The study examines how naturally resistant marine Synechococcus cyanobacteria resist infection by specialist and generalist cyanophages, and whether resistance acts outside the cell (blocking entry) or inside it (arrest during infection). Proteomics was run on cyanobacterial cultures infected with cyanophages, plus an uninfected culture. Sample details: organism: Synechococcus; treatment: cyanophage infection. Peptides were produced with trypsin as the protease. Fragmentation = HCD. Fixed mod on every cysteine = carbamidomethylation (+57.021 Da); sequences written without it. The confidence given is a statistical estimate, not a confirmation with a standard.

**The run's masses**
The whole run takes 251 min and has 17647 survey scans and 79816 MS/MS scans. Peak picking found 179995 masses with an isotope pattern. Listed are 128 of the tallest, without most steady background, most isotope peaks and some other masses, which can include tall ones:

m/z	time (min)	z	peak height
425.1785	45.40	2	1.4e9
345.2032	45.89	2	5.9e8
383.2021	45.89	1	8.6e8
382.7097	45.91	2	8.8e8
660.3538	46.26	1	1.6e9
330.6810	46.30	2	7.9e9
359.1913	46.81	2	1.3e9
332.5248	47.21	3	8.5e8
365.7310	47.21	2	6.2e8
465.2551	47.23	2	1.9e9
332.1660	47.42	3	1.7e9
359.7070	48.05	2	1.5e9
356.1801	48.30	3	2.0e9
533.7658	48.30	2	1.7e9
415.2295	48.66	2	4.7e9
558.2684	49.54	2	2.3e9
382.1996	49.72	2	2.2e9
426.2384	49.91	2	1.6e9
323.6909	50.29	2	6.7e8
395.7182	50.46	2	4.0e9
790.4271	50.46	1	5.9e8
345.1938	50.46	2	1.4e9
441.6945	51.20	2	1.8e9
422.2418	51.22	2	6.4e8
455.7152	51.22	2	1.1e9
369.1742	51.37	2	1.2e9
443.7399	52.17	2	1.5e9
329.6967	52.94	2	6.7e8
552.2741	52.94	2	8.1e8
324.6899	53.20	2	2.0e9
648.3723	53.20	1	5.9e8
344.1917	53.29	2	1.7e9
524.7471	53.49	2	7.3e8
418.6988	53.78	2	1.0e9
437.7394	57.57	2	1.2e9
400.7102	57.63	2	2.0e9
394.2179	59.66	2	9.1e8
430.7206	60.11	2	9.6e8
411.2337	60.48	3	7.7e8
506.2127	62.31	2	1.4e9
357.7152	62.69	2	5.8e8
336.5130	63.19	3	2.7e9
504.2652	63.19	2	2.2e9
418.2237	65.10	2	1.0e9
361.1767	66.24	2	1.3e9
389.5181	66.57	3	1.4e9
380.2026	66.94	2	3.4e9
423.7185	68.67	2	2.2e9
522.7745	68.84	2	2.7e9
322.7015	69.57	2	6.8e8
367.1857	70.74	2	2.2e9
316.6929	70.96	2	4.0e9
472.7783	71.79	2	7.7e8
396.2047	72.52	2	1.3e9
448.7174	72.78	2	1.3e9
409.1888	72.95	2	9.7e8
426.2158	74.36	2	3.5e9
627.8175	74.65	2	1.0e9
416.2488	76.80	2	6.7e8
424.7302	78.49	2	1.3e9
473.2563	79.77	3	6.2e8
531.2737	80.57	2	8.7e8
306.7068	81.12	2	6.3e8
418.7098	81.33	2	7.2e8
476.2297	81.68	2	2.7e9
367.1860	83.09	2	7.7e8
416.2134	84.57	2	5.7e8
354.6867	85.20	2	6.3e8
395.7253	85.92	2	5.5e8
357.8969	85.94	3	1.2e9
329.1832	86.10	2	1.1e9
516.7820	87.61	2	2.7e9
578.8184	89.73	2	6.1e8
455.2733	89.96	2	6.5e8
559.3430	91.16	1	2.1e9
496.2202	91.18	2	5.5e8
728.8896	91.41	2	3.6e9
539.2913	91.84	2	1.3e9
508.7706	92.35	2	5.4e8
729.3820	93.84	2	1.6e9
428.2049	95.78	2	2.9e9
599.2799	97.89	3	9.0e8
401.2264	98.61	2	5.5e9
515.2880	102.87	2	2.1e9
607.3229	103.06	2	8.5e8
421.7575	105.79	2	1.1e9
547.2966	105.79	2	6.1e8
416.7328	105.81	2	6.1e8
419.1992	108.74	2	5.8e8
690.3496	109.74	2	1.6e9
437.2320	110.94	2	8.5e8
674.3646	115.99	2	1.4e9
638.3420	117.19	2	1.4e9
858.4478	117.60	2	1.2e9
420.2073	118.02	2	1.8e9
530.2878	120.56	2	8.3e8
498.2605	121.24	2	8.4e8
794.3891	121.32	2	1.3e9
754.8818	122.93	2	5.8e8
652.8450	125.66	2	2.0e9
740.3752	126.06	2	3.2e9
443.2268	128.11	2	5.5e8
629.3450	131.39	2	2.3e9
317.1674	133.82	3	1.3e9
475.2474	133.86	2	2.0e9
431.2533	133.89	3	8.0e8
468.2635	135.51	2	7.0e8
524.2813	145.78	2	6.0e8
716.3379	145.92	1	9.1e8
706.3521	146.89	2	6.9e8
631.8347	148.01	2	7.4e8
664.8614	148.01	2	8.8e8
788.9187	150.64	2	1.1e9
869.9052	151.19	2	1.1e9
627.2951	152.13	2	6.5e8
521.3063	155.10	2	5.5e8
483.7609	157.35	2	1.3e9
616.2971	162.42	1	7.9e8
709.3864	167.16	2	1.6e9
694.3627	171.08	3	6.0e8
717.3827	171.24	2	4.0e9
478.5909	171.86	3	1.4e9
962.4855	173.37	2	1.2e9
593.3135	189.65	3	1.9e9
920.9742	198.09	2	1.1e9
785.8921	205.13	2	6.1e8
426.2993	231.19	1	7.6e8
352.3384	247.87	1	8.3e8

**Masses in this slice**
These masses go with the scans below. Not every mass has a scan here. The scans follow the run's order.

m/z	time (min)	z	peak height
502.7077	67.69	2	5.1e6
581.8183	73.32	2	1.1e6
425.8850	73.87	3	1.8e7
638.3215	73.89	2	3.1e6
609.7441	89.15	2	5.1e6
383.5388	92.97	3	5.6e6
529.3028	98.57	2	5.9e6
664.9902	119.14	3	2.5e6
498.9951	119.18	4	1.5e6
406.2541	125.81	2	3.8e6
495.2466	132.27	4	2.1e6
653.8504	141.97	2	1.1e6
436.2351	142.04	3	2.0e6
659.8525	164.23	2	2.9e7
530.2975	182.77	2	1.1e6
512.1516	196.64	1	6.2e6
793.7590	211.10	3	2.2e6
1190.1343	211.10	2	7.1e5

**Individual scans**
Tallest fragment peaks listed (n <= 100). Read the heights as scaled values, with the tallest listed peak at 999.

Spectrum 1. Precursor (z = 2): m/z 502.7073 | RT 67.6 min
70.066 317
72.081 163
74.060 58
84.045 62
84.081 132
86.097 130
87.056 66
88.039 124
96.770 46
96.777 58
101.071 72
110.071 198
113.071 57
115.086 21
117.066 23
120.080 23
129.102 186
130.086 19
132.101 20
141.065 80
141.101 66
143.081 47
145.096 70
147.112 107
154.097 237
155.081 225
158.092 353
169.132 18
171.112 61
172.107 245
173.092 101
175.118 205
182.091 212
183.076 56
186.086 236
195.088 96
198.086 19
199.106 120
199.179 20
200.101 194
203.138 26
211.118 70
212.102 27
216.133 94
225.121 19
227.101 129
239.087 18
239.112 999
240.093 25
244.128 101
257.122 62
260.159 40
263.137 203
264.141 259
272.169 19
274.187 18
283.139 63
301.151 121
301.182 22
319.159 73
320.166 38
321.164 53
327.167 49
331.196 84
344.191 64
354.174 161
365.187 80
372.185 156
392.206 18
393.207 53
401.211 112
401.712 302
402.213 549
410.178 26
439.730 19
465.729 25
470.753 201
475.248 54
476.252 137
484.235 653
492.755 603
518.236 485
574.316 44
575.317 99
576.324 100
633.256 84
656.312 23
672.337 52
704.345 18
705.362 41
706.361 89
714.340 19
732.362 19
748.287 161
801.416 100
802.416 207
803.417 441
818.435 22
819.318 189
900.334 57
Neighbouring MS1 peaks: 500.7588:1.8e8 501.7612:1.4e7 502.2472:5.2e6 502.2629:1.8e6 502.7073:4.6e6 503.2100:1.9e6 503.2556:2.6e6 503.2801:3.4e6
Ion assignments:
Imm-P	70.07
a1	87.06
Imm-D	88.04
a2	158.09
y1	175.12
b2	186.09
b3-18	239.11
b3-17	240.09
b3	257.12
y4	518.24
y5	633.26
y6	748.29
y7	819.32
Ranked matches:
1. NAADDPMDR [very high]

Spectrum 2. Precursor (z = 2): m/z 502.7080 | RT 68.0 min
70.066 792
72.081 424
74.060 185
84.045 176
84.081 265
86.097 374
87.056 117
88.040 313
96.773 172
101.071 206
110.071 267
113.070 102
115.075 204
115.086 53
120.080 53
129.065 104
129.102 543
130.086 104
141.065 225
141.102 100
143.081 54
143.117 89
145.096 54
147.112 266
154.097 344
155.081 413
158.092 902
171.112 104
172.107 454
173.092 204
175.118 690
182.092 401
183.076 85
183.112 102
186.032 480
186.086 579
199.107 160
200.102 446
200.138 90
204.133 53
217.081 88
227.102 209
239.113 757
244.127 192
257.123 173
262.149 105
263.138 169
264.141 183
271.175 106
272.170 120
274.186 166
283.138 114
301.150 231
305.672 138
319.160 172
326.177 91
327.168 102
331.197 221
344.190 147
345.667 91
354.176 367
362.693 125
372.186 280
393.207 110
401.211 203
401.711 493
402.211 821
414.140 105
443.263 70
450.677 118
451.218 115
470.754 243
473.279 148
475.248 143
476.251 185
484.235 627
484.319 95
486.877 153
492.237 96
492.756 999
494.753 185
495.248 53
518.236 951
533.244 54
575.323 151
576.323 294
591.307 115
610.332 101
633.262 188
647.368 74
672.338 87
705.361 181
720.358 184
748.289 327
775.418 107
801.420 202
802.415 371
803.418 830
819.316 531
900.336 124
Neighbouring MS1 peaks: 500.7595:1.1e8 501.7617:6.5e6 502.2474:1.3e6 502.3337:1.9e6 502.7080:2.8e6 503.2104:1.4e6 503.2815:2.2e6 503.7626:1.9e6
The same precursor as scan 1 and at about the same time. Shared peaks include scan 1's b2, b3, y1, y4, y5 and y6.
Ion assignments:
Imm-P	70.07
a1	87.06
Imm-D	88.04
a2	158.09
y1	175.12
b2	186.09
b3-18	239.11
b3	257.12
y4	518.24
y5	633.26
y6	748.29
Ranked matches:
1. NAADDPMDR [very high]

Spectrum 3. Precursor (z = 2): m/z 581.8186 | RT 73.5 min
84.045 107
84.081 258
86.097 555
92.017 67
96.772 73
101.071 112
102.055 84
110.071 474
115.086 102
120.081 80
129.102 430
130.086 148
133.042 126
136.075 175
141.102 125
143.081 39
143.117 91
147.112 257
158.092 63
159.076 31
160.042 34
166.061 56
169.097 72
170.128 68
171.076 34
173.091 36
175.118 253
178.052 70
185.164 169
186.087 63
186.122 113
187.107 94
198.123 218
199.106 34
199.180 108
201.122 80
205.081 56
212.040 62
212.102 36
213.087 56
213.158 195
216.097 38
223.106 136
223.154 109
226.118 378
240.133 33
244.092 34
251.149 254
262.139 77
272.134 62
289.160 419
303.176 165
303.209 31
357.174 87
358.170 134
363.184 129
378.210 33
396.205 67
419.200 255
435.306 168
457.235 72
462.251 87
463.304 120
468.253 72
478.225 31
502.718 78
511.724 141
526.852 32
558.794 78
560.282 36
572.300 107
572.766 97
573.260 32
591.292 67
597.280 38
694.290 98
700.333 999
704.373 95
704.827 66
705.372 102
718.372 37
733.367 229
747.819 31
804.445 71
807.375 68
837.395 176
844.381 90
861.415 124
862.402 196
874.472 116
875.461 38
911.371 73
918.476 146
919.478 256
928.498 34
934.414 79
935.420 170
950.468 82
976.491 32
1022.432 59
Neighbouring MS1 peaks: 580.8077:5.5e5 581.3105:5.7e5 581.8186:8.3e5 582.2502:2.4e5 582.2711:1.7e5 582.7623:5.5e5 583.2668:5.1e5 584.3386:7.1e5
Ion assignments:
Imm-Q-17	84.05
Imm-L/I	86.10
Imm-Q	101.07
Imm-H	110.07
y1-17	158.09
y1	175.12
a2	185.16
b2	213.16
y2-17	272.13
y2	289.16
y7(2+)	419.20
a4	435.31
b4	463.30
y6	700.33
y7	837.40
b8	874.47
y8	950.47
Ranked matches:
1. LVLHPQADNR [high]

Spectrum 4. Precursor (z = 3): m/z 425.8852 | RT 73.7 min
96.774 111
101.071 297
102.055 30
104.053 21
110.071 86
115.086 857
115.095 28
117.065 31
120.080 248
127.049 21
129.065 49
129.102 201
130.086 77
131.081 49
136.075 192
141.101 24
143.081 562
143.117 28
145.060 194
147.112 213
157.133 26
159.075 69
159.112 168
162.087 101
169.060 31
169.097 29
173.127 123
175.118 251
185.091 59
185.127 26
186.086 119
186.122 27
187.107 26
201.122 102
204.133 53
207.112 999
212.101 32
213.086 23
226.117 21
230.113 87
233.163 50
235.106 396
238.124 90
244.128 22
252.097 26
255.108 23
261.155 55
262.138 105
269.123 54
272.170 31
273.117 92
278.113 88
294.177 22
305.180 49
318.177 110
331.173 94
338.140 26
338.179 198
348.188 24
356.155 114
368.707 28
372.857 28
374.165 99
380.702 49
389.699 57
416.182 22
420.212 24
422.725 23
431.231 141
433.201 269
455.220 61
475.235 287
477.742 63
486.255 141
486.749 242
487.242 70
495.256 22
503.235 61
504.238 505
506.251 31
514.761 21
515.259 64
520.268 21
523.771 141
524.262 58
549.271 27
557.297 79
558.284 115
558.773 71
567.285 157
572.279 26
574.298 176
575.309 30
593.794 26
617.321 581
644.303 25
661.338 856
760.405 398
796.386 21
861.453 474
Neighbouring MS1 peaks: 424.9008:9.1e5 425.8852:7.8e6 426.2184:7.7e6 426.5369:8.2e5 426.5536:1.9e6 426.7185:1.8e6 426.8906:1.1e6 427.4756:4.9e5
Ion assignments:
Imm-Q	101.07
Imm-H	110.07
a2	115.09
internal-SG-28	117.07
internal-SG-18	127.05
internal-AS-28	131.08
Imm-Y	136.08
b2	143.08
internal-SG	145.06
internal-AS	159.08
internal-VS-28	159.11
internal-VS-18	169.10
internal-TV-28	173.13
y1	175.12
internal-GQ	186.09
internal-VS	187.11
internal-TV	201.12
b3-18	212.10
b3	230.11
y3(2+)	238.12
internal-SGQ-18	255.11
b4-18	269.12
internal-SGQ	273.12
y5(2+)	331.17
y2	338.18
internal-SGQT	374.17
y6(2+)	380.70
prec-17(3+)	420.21
y7-17(2+)	422.73
y7(2+)	431.23
y3	475.24
y8-18(2+)	486.26
y8-17(2+)	486.75
y8(2+)	495.26
y9-18(2+)	514.76
y9-17(2+)	515.26
y9(2+)	523.77
y10-18(2+)	558.28
y10-17(2+)	558.77
y10(2+)	567.29
y4	574.30
y11-18(2+)	593.79
y5-17	644.30
y5	661.34
y6	760.41
y7	861.45
Ranked matches:
1. AASGQTVSVHYR [very high]

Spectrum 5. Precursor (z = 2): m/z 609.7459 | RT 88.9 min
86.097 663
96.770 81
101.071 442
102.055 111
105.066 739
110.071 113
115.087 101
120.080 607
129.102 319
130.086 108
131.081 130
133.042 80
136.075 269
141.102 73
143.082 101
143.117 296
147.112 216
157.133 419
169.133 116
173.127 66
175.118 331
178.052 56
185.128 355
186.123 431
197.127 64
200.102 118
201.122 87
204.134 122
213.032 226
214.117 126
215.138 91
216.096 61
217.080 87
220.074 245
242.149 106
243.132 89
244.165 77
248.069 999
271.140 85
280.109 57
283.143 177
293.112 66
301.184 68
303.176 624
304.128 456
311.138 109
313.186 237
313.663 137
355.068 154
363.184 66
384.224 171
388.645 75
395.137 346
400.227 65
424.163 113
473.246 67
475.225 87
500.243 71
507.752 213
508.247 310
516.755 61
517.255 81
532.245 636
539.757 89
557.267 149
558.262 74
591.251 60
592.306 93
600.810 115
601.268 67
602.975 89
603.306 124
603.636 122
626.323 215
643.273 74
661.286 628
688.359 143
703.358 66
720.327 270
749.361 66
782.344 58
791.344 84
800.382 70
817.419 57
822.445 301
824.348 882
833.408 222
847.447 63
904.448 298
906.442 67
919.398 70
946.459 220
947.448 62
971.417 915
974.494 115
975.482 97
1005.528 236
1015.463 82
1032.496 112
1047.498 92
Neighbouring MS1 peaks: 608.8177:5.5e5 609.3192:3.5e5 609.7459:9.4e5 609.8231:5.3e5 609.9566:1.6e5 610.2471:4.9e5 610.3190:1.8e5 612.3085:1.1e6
Ion assignments:
Imm-Q	101.07
Imm-E	102.06
Imm-F	120.08
Imm-C(cam)	133.04
Imm-Y	136.08
y1	175.12
a2	220.07
b2	248.07
y2	303.18
b3	395.14
y4	475.23
y5	532.25
y6-18	643.27
y6	661.29
y7	824.35
y8	971.42
Ranked matches:
1. SCFYEGGDQR [very high]

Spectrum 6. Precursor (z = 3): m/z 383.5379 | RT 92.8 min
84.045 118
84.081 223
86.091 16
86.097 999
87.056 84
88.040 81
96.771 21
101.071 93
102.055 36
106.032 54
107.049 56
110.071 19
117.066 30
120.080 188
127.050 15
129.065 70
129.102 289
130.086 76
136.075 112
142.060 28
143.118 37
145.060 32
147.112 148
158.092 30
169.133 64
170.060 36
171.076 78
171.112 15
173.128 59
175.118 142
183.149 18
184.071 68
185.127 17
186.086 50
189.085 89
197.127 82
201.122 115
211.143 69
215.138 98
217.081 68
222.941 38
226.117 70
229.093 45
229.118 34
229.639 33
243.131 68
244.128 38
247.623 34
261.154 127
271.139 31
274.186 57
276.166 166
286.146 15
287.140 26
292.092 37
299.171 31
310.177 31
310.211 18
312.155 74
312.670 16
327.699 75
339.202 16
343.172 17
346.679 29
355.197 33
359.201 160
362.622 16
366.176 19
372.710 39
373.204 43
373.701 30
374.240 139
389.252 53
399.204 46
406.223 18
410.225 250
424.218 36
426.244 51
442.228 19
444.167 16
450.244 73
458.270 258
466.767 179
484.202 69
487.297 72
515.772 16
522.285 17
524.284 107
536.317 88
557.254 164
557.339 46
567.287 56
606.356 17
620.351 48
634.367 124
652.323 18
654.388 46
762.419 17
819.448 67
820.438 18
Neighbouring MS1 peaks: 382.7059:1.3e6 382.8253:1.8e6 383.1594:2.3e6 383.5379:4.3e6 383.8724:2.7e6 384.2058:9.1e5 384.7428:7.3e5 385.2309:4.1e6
Ion assignments:
Imm-Q-17	84.05
Imm-K-17	84.08
Imm-L/I	86.10
Imm-D	88.04
Imm-Q	101.07
Imm-F	120.08
y1-17	158.09
y1	175.12
a2	189.09
b2	217.08
internal-IGQ	299.17
b3-18	312.16
y3	359.20
y6-18(2+)	372.71
y6-17(2+)	373.20
y7(2+)	410.23
y8(2+)	466.77
y4	487.30
y9-17(2+)	515.77
y9(2+)	524.28
y5	634.37
y6	762.42
y7	819.45
Ranked matches:
1. TDIGQFKPSR [very high]

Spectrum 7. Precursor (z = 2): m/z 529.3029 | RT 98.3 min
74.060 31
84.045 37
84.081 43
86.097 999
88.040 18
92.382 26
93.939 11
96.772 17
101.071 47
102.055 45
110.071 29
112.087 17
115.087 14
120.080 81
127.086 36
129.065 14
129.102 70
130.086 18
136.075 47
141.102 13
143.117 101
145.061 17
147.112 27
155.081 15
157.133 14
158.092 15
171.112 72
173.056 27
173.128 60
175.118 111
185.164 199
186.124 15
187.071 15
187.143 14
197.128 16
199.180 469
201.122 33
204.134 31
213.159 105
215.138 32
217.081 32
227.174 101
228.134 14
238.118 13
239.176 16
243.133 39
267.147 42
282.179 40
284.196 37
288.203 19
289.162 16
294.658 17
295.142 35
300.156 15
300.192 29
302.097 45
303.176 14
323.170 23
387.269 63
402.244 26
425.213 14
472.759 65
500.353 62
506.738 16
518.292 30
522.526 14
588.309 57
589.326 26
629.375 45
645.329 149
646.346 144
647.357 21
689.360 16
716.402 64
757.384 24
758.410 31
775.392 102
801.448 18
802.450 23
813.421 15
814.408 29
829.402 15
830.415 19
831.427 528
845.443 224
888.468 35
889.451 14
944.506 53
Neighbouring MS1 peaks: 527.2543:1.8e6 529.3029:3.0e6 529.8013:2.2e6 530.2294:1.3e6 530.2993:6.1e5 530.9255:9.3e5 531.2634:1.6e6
Ion assignments:
Imm-T	74.06
Imm-Q-17	84.05
Imm-L/I	86.10
Imm-Q	101.07
Imm-R-17	112.09
y1-17	158.09
y1	175.12
a2	185.16
b2	213.16
b3-18	282.18
y5(2+)	294.66
b3	300.19
y6(2+)	323.17
y9(2+)	472.76
y5	588.31
y6	645.33
y7	758.41
y8	845.44
y9	944.51
Ranked matches:
1. LVSIGPQTSR [very high]

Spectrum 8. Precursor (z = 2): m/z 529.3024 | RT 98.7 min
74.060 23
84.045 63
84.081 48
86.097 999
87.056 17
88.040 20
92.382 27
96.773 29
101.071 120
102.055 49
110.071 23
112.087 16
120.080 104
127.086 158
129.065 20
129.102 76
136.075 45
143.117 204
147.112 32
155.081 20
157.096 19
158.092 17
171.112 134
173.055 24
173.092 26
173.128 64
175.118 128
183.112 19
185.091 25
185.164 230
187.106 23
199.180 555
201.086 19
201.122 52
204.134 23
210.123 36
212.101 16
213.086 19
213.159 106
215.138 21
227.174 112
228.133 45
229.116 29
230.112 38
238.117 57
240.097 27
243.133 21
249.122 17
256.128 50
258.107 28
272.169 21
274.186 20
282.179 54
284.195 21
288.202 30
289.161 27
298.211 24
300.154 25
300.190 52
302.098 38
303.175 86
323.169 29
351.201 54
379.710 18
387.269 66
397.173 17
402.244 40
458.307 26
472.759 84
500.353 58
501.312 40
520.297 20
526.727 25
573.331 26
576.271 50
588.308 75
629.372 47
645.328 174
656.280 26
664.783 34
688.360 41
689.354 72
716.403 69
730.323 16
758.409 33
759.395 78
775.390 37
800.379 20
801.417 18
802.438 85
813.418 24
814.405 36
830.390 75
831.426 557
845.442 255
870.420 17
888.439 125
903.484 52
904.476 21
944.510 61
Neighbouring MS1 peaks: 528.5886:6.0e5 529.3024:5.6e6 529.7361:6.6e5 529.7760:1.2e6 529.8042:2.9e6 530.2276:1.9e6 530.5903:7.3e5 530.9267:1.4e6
Same precursor as scan 7 and at about the same time. The peaks in common include that scan's y1, y5, y6, y6(2+), y7, y8, y9 and y9(2+).
Ion assignments:
Imm-T	74.06
Imm-Q-17	84.05
Imm-L/I	86.10
Imm-Q	101.07
Imm-R-17	112.09
y1-17	158.09
y1	175.12
a2	185.16
b2	213.16
b3-18	282.18
b3	300.19
y6(2+)	323.17
y7(2+)	379.71
y9(2+)	472.76
prec-18(2+)	520.30
y5	588.31
y6	645.33
y7	758.41
y8	845.44
y9	944.51
Ranked matches:
1. LVSIGPQTSR [very high]

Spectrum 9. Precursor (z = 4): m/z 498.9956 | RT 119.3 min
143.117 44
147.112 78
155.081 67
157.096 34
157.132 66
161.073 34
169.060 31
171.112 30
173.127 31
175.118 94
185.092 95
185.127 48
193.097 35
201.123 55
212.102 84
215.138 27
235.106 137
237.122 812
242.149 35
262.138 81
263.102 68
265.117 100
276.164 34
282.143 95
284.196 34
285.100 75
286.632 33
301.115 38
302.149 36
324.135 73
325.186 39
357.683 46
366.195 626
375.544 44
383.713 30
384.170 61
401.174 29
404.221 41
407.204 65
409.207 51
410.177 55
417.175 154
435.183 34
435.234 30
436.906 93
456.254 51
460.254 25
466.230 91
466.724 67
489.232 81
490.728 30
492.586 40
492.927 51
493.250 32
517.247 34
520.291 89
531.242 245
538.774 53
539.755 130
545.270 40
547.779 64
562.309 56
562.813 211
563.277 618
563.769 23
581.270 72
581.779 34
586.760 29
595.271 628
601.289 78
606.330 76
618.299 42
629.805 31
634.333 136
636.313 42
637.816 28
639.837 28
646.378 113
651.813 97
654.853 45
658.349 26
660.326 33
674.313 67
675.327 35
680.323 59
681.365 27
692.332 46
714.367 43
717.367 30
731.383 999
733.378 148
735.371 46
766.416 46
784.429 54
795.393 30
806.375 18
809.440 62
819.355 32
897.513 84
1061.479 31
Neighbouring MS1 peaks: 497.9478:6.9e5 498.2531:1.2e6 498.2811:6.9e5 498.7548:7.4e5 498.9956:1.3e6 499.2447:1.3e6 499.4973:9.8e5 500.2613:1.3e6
Ion assignments:
y1	147.11
y2	262.14
y5(2+)	282.14
b2	285.10
internal-PGF	302.15
b3	384.17
b7-18(2+)	401.17
y3	409.21
b7(2+)	410.18
internal-PGFD	417.18
internal-PSHL	435.23
y4	466.23
b8(2+)	466.72
b9(2+)	531.24
y5-18	545.27
y5	563.28
b10-17(2+)	586.76
b5	595.27
b6-64	618.30
b11(2+)	651.81
y6-17	674.31
internal-PSHLEQ	692.33
b7	819.36
b9	1061.48
Ranked matches:
1. M(+15.99)HVNPSHLEQLQPGFDK [very high]

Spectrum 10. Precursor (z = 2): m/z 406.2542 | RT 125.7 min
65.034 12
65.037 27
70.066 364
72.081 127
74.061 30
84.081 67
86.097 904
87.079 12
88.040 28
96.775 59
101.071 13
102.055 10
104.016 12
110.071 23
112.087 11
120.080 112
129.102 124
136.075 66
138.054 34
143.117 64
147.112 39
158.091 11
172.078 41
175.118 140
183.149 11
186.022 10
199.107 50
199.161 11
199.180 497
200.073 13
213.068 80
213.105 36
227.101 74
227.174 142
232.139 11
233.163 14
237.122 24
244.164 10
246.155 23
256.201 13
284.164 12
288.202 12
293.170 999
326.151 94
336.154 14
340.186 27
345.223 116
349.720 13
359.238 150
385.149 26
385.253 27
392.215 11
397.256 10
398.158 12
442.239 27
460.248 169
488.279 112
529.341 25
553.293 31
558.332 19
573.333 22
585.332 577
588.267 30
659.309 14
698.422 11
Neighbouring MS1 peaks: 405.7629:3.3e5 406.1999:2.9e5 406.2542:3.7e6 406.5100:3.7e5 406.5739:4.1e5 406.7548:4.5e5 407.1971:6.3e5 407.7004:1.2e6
Ion assignments:
Imm-P	70.07
Imm-L/I	86.10
Imm-E	102.06
Imm-R-17	112.09
y1-17	158.09
y1	175.12
internal-PE-28	199.11
a2	199.18
internal-PE	227.10
b2	227.17
y2	246.16
y5-18(2+)	284.16
y5(2+)	293.17
internal-LPE	340.19
y3	359.24
y4	488.28
y5	585.33
y6	698.42
Ranked matches:
1. LLPELAR [very high]

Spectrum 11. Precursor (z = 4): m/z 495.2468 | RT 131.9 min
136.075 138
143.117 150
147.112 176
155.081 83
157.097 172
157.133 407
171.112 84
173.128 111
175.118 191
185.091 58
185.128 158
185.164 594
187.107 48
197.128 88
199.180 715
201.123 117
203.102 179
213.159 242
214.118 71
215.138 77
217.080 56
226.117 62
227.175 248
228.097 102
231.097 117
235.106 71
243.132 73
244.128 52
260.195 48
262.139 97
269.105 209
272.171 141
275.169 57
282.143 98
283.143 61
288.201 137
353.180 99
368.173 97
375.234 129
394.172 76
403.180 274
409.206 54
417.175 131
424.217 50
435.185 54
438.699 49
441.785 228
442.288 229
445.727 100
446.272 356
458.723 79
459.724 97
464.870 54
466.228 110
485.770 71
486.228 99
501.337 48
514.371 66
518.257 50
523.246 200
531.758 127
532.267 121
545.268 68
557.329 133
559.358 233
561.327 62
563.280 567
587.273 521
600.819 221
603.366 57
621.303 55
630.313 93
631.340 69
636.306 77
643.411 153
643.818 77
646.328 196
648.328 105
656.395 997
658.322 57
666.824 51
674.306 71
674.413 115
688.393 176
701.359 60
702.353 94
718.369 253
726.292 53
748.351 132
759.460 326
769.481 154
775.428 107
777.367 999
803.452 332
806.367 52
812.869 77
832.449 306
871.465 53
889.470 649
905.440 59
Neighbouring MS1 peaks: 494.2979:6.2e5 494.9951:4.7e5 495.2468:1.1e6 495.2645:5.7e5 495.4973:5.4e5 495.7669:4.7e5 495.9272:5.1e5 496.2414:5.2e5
Ion assignments:
y1	147.11
y2-18	244.13
y2	262.14
b2	269.11
y5(2+)	282.14
b3	368.17
y3	409.21
b8(2+)	458.72
y4	466.23
b9(2+)	523.25
y5-18	545.27
y5	563.28
b10(2+)	587.27
b11(2+)	643.82
y6-17	674.31
Ranked matches:
1. MHVNPSHLEQLQPGFDK as its M+1 isotope [very high]

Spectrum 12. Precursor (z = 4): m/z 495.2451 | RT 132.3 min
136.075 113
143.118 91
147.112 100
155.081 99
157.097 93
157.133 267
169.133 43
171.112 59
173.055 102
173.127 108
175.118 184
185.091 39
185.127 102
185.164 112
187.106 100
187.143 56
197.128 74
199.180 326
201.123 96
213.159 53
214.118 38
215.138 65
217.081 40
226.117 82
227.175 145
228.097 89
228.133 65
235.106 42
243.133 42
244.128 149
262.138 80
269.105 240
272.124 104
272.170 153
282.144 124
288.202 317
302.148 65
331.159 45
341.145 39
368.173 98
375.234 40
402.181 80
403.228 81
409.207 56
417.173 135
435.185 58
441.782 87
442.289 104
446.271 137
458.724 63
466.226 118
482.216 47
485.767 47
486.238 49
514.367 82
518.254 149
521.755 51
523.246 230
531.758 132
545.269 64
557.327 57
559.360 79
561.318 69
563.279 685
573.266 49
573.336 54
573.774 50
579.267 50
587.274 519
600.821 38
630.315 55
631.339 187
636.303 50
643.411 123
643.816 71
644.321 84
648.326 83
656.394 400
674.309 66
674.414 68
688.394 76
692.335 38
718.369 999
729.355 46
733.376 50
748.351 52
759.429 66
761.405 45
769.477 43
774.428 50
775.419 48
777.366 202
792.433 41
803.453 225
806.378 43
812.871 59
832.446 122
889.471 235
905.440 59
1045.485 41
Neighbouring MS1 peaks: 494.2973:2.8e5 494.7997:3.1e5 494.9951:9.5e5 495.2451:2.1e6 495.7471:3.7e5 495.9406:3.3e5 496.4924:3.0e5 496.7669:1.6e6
Ion assignments:
y1	147.11
y2-18	244.13
y2	262.14
b2	269.11
y5(2+)	282.14
internal-PGF	302.15
b3	368.17
b7(2+)	402.18
y3	409.21
internal-PGFD	417.17
b8(2+)	458.72
y4	466.23
b4	482.22
b9(2+)	523.25
y5-18	545.27
y5	563.28
b5	579.27
b10(2+)	587.27
b11(2+)	643.82
b11(2+)+i	644.32
y6-17	674.31
internal-PSHLEQ	692.34
b9	1045.49
Ranked matches:
1. MHVNPSHLEQLQPGFDK as its M+1 isotope [high]

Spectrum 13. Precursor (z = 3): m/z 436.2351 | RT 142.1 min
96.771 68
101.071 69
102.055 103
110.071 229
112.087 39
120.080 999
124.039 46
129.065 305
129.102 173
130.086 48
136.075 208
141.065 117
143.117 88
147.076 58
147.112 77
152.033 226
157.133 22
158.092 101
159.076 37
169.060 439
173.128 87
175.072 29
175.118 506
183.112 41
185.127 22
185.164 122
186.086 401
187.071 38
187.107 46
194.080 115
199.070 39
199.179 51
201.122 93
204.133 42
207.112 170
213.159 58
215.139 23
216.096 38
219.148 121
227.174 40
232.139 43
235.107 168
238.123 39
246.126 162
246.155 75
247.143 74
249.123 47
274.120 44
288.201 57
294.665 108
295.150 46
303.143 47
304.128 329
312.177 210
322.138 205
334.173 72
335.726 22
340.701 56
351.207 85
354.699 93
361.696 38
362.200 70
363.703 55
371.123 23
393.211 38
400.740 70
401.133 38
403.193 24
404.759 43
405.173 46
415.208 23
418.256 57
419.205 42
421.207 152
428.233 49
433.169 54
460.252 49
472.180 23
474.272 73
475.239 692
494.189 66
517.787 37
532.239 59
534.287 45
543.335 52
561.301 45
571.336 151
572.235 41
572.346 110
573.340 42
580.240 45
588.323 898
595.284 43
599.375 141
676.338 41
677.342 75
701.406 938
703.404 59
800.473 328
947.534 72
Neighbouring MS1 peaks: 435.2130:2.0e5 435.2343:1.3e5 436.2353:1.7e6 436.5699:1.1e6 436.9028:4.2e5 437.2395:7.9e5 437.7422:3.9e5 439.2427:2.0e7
Ion assignments:
Imm-Q	101.07
Imm-H	110.07
Imm-R-17	112.09
Imm-F	120.08
Imm-Y	136.08
internal-SS-28	147.08
a2	158.09
b2-17	169.06
internal-SS	175.07
y1	175.12
internal-VI-28	185.16
b2	186.09
internal-IL-28	199.18
internal-SF-28	207.11
internal-VI	213.16
internal-QS	216.10
internal-FV-28	219.15
internal-IL	227.17
internal-SF	235.11
y3(2+)	238.12
internal-FV	247.14
y4(2+)	294.67
y2-17	295.15
internal-SSF-18	304.13
y2	312.18
internal-SSF	322.14
internal-SFV	334.17
y5(2+)	351.21
y6(2+)	400.74
internal-SSFV	421.21
y7(2+)	474.27
y3	475.24
y8(2+)	517.79
y9(2+)	561.30
y4	588.32
y5	701.41
y6	800.47
y7	947.53
Ranked matches:
1. GQSSFVILYHR [very high]

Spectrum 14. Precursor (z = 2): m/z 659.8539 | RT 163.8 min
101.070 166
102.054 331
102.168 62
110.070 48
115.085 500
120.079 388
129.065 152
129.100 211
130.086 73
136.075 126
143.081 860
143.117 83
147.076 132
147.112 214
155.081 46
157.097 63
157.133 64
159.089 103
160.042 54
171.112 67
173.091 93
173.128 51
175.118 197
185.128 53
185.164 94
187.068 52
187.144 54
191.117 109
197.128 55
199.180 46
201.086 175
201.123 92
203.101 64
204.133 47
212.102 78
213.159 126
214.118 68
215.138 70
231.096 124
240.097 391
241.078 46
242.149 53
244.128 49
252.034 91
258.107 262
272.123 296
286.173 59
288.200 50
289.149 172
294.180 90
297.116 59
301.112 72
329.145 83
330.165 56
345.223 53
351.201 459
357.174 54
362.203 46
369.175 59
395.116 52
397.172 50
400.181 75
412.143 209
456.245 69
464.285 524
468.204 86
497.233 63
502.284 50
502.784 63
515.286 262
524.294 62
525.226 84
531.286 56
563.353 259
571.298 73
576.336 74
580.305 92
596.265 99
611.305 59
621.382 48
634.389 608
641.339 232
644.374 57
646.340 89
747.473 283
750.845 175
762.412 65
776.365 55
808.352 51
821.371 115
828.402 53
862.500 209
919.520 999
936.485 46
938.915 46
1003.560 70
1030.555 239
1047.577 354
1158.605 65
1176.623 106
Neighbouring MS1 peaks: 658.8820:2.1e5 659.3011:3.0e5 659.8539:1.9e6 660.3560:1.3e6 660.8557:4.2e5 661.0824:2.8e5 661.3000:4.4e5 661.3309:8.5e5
Ion assignments:
Imm-Q	101.07
Imm-E	102.05
a2	115.09
Imm-F	120.08
y1-18	129.10
y1-17	130.09
b2	143.08
internal-AV-28	143.12
y1	147.11
internal-IA-28	157.13
internal-AV	171.11
internal-AE-28	173.09
internal-IA	185.13
internal-VL-28	185.16
internal-AE	201.09
internal-VL	213.16
internal-EQ-18	240.10
a3	244.13
internal-EQ	258.11
b3	272.12
y2	294.18
internal-QGD	301.11
internal-AEQ	329.15
y3	351.20
internal-GDIA	357.17
b4	400.18
y4	464.29
y10-18(2+)	515.29
y10(2+)	524.29
y5	563.35
y11-17(2+)	580.31
y6	634.39
y7	747.47
y8	862.50
y9	919.52
y10-17	1030.56
y10	1047.58
y11-18	1158.61
y11	1176.62
Ranked matches:
1. AAEQGDIAVLGFK [very high]

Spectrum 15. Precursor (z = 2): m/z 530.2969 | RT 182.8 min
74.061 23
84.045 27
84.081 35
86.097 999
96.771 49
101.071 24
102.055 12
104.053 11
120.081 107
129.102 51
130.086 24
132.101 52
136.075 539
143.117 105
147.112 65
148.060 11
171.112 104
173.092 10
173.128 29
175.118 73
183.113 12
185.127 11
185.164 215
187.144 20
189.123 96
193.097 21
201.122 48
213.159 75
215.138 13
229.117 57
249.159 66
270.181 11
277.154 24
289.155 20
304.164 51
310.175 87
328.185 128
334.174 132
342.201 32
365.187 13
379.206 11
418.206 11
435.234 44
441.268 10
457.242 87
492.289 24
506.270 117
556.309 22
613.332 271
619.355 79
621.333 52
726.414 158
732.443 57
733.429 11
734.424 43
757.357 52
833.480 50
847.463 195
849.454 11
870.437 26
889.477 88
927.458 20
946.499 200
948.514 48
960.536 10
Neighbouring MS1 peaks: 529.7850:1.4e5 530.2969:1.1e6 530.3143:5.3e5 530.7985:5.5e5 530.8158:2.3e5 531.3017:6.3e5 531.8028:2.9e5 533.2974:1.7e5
Ion assignments:
Imm-K-17	84.08
Imm-L/I	86.10
Imm-F	120.08
y1-18	129.10
y1-17	130.09
Imm-Y	136.08
a2	143.12
y1	147.11
b2	171.11
internal-YL-28	249.16
internal-LGV	270.18
internal-YL	277.15
internal-GVF	304.16
y2	310.18
b3	334.17
y3	457.24
y4	556.31
y5	613.33
y6	726.41
y7	889.48
y8	946.50
Ranked matches:
1. LGYLGVFYK [very high]
Probable co-eluting peptide: VIDLLAPYR [z=2] - y1 175.12, b2 213.16, b3 328.19, y3 435.23, b4 441.27, y4 506.27, y5 619.36, y7 847.46

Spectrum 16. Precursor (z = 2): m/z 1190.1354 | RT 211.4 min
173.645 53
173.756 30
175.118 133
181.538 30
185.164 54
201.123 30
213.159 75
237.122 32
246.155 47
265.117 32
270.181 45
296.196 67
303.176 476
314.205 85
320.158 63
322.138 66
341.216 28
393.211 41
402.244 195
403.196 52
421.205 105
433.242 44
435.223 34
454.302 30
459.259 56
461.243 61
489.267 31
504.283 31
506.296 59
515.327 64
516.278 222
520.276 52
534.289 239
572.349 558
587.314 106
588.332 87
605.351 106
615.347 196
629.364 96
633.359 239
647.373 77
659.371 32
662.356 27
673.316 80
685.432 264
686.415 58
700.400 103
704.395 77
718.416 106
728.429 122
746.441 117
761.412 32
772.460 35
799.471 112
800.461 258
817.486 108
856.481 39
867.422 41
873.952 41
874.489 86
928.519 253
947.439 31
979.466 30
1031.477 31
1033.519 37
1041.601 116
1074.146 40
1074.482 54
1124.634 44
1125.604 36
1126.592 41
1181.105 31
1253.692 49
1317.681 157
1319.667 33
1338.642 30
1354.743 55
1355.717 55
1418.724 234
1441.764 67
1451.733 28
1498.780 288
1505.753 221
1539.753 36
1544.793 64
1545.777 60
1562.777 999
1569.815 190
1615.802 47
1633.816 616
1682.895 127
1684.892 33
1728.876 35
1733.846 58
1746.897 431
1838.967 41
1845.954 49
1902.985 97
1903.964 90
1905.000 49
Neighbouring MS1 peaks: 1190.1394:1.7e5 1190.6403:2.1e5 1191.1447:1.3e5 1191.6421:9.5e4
Ion assignments:
y1	175.12
a2	185.16
internal-VT	201.12
b2	213.16
internal-TY-28	237.12
y2	246.16
internal-TY	265.12
internal-GVL	270.18
b3-18	296.20
y3	303.18
b3	314.21
internal-YGV	320.16
internal-TYG	322.14
internal-GVLA	341.22
y4	402.24
internal-VTYG	421.21
internal-YGVL	433.24
b4-18	459.26
a5	506.30
y5	515.33
b5-18	516.28
b5	534.29
y6	572.35
b6-18	615.35
b6	633.36
y7	685.43
b7-18	728.43
b7	746.44
b8-18	799.47
y8	800.46
b9-18	856.48
y17(2+)	873.95
y9	928.52
y20(2+)	1033.52
y10	1041.60
y11-64	1124.63
y12	1317.68
y13	1418.72
y14-64	1441.76
b14	1451.73
y15-64	1498.78
y14	1505.75
y15	1562.78
y16-64	1569.82
y16-18	1615.80
y16	1633.82
y17-64	1682.90
y17-18	1728.88
y17	1746.90
y18	1845.95
y19	1902.99
Ranked matches:
1. LVTYGVLAGSTEM(+15.99)IQDIGLVGAR [very high]

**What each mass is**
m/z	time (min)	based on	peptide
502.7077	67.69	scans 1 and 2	NAADDPMDR
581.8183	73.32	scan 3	LVLHPQADNR
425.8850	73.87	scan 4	AASGQTVSVHYR
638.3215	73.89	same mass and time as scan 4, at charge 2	AASGQTVSVHYR
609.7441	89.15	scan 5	SCFYEGGDQR
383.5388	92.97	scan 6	TDIGQFKPSR
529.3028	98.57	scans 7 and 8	LVSIGPQTSR
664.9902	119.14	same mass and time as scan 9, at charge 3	M(+15.99)HVNPSHLEQLQPGFDK
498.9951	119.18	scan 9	M(+15.99)HVNPSHLEQLQPGFDK
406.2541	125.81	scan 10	LLPELAR
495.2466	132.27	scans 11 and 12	MHVNPSHLEQLQPGFDK as its M+1 isotope
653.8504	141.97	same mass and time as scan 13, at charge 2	GQSSFVILYHR
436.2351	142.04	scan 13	GQSSFVILYHR
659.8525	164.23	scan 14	AAEQGDIAVLGFK
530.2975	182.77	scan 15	LGYLGVFYK
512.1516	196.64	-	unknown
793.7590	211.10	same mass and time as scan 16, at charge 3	LVTYGVLAGSTEM(+15.99)IQDIGLVGAR
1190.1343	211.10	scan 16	LVTYGVLAGSTEM(+15.99)IQDIGLVGAR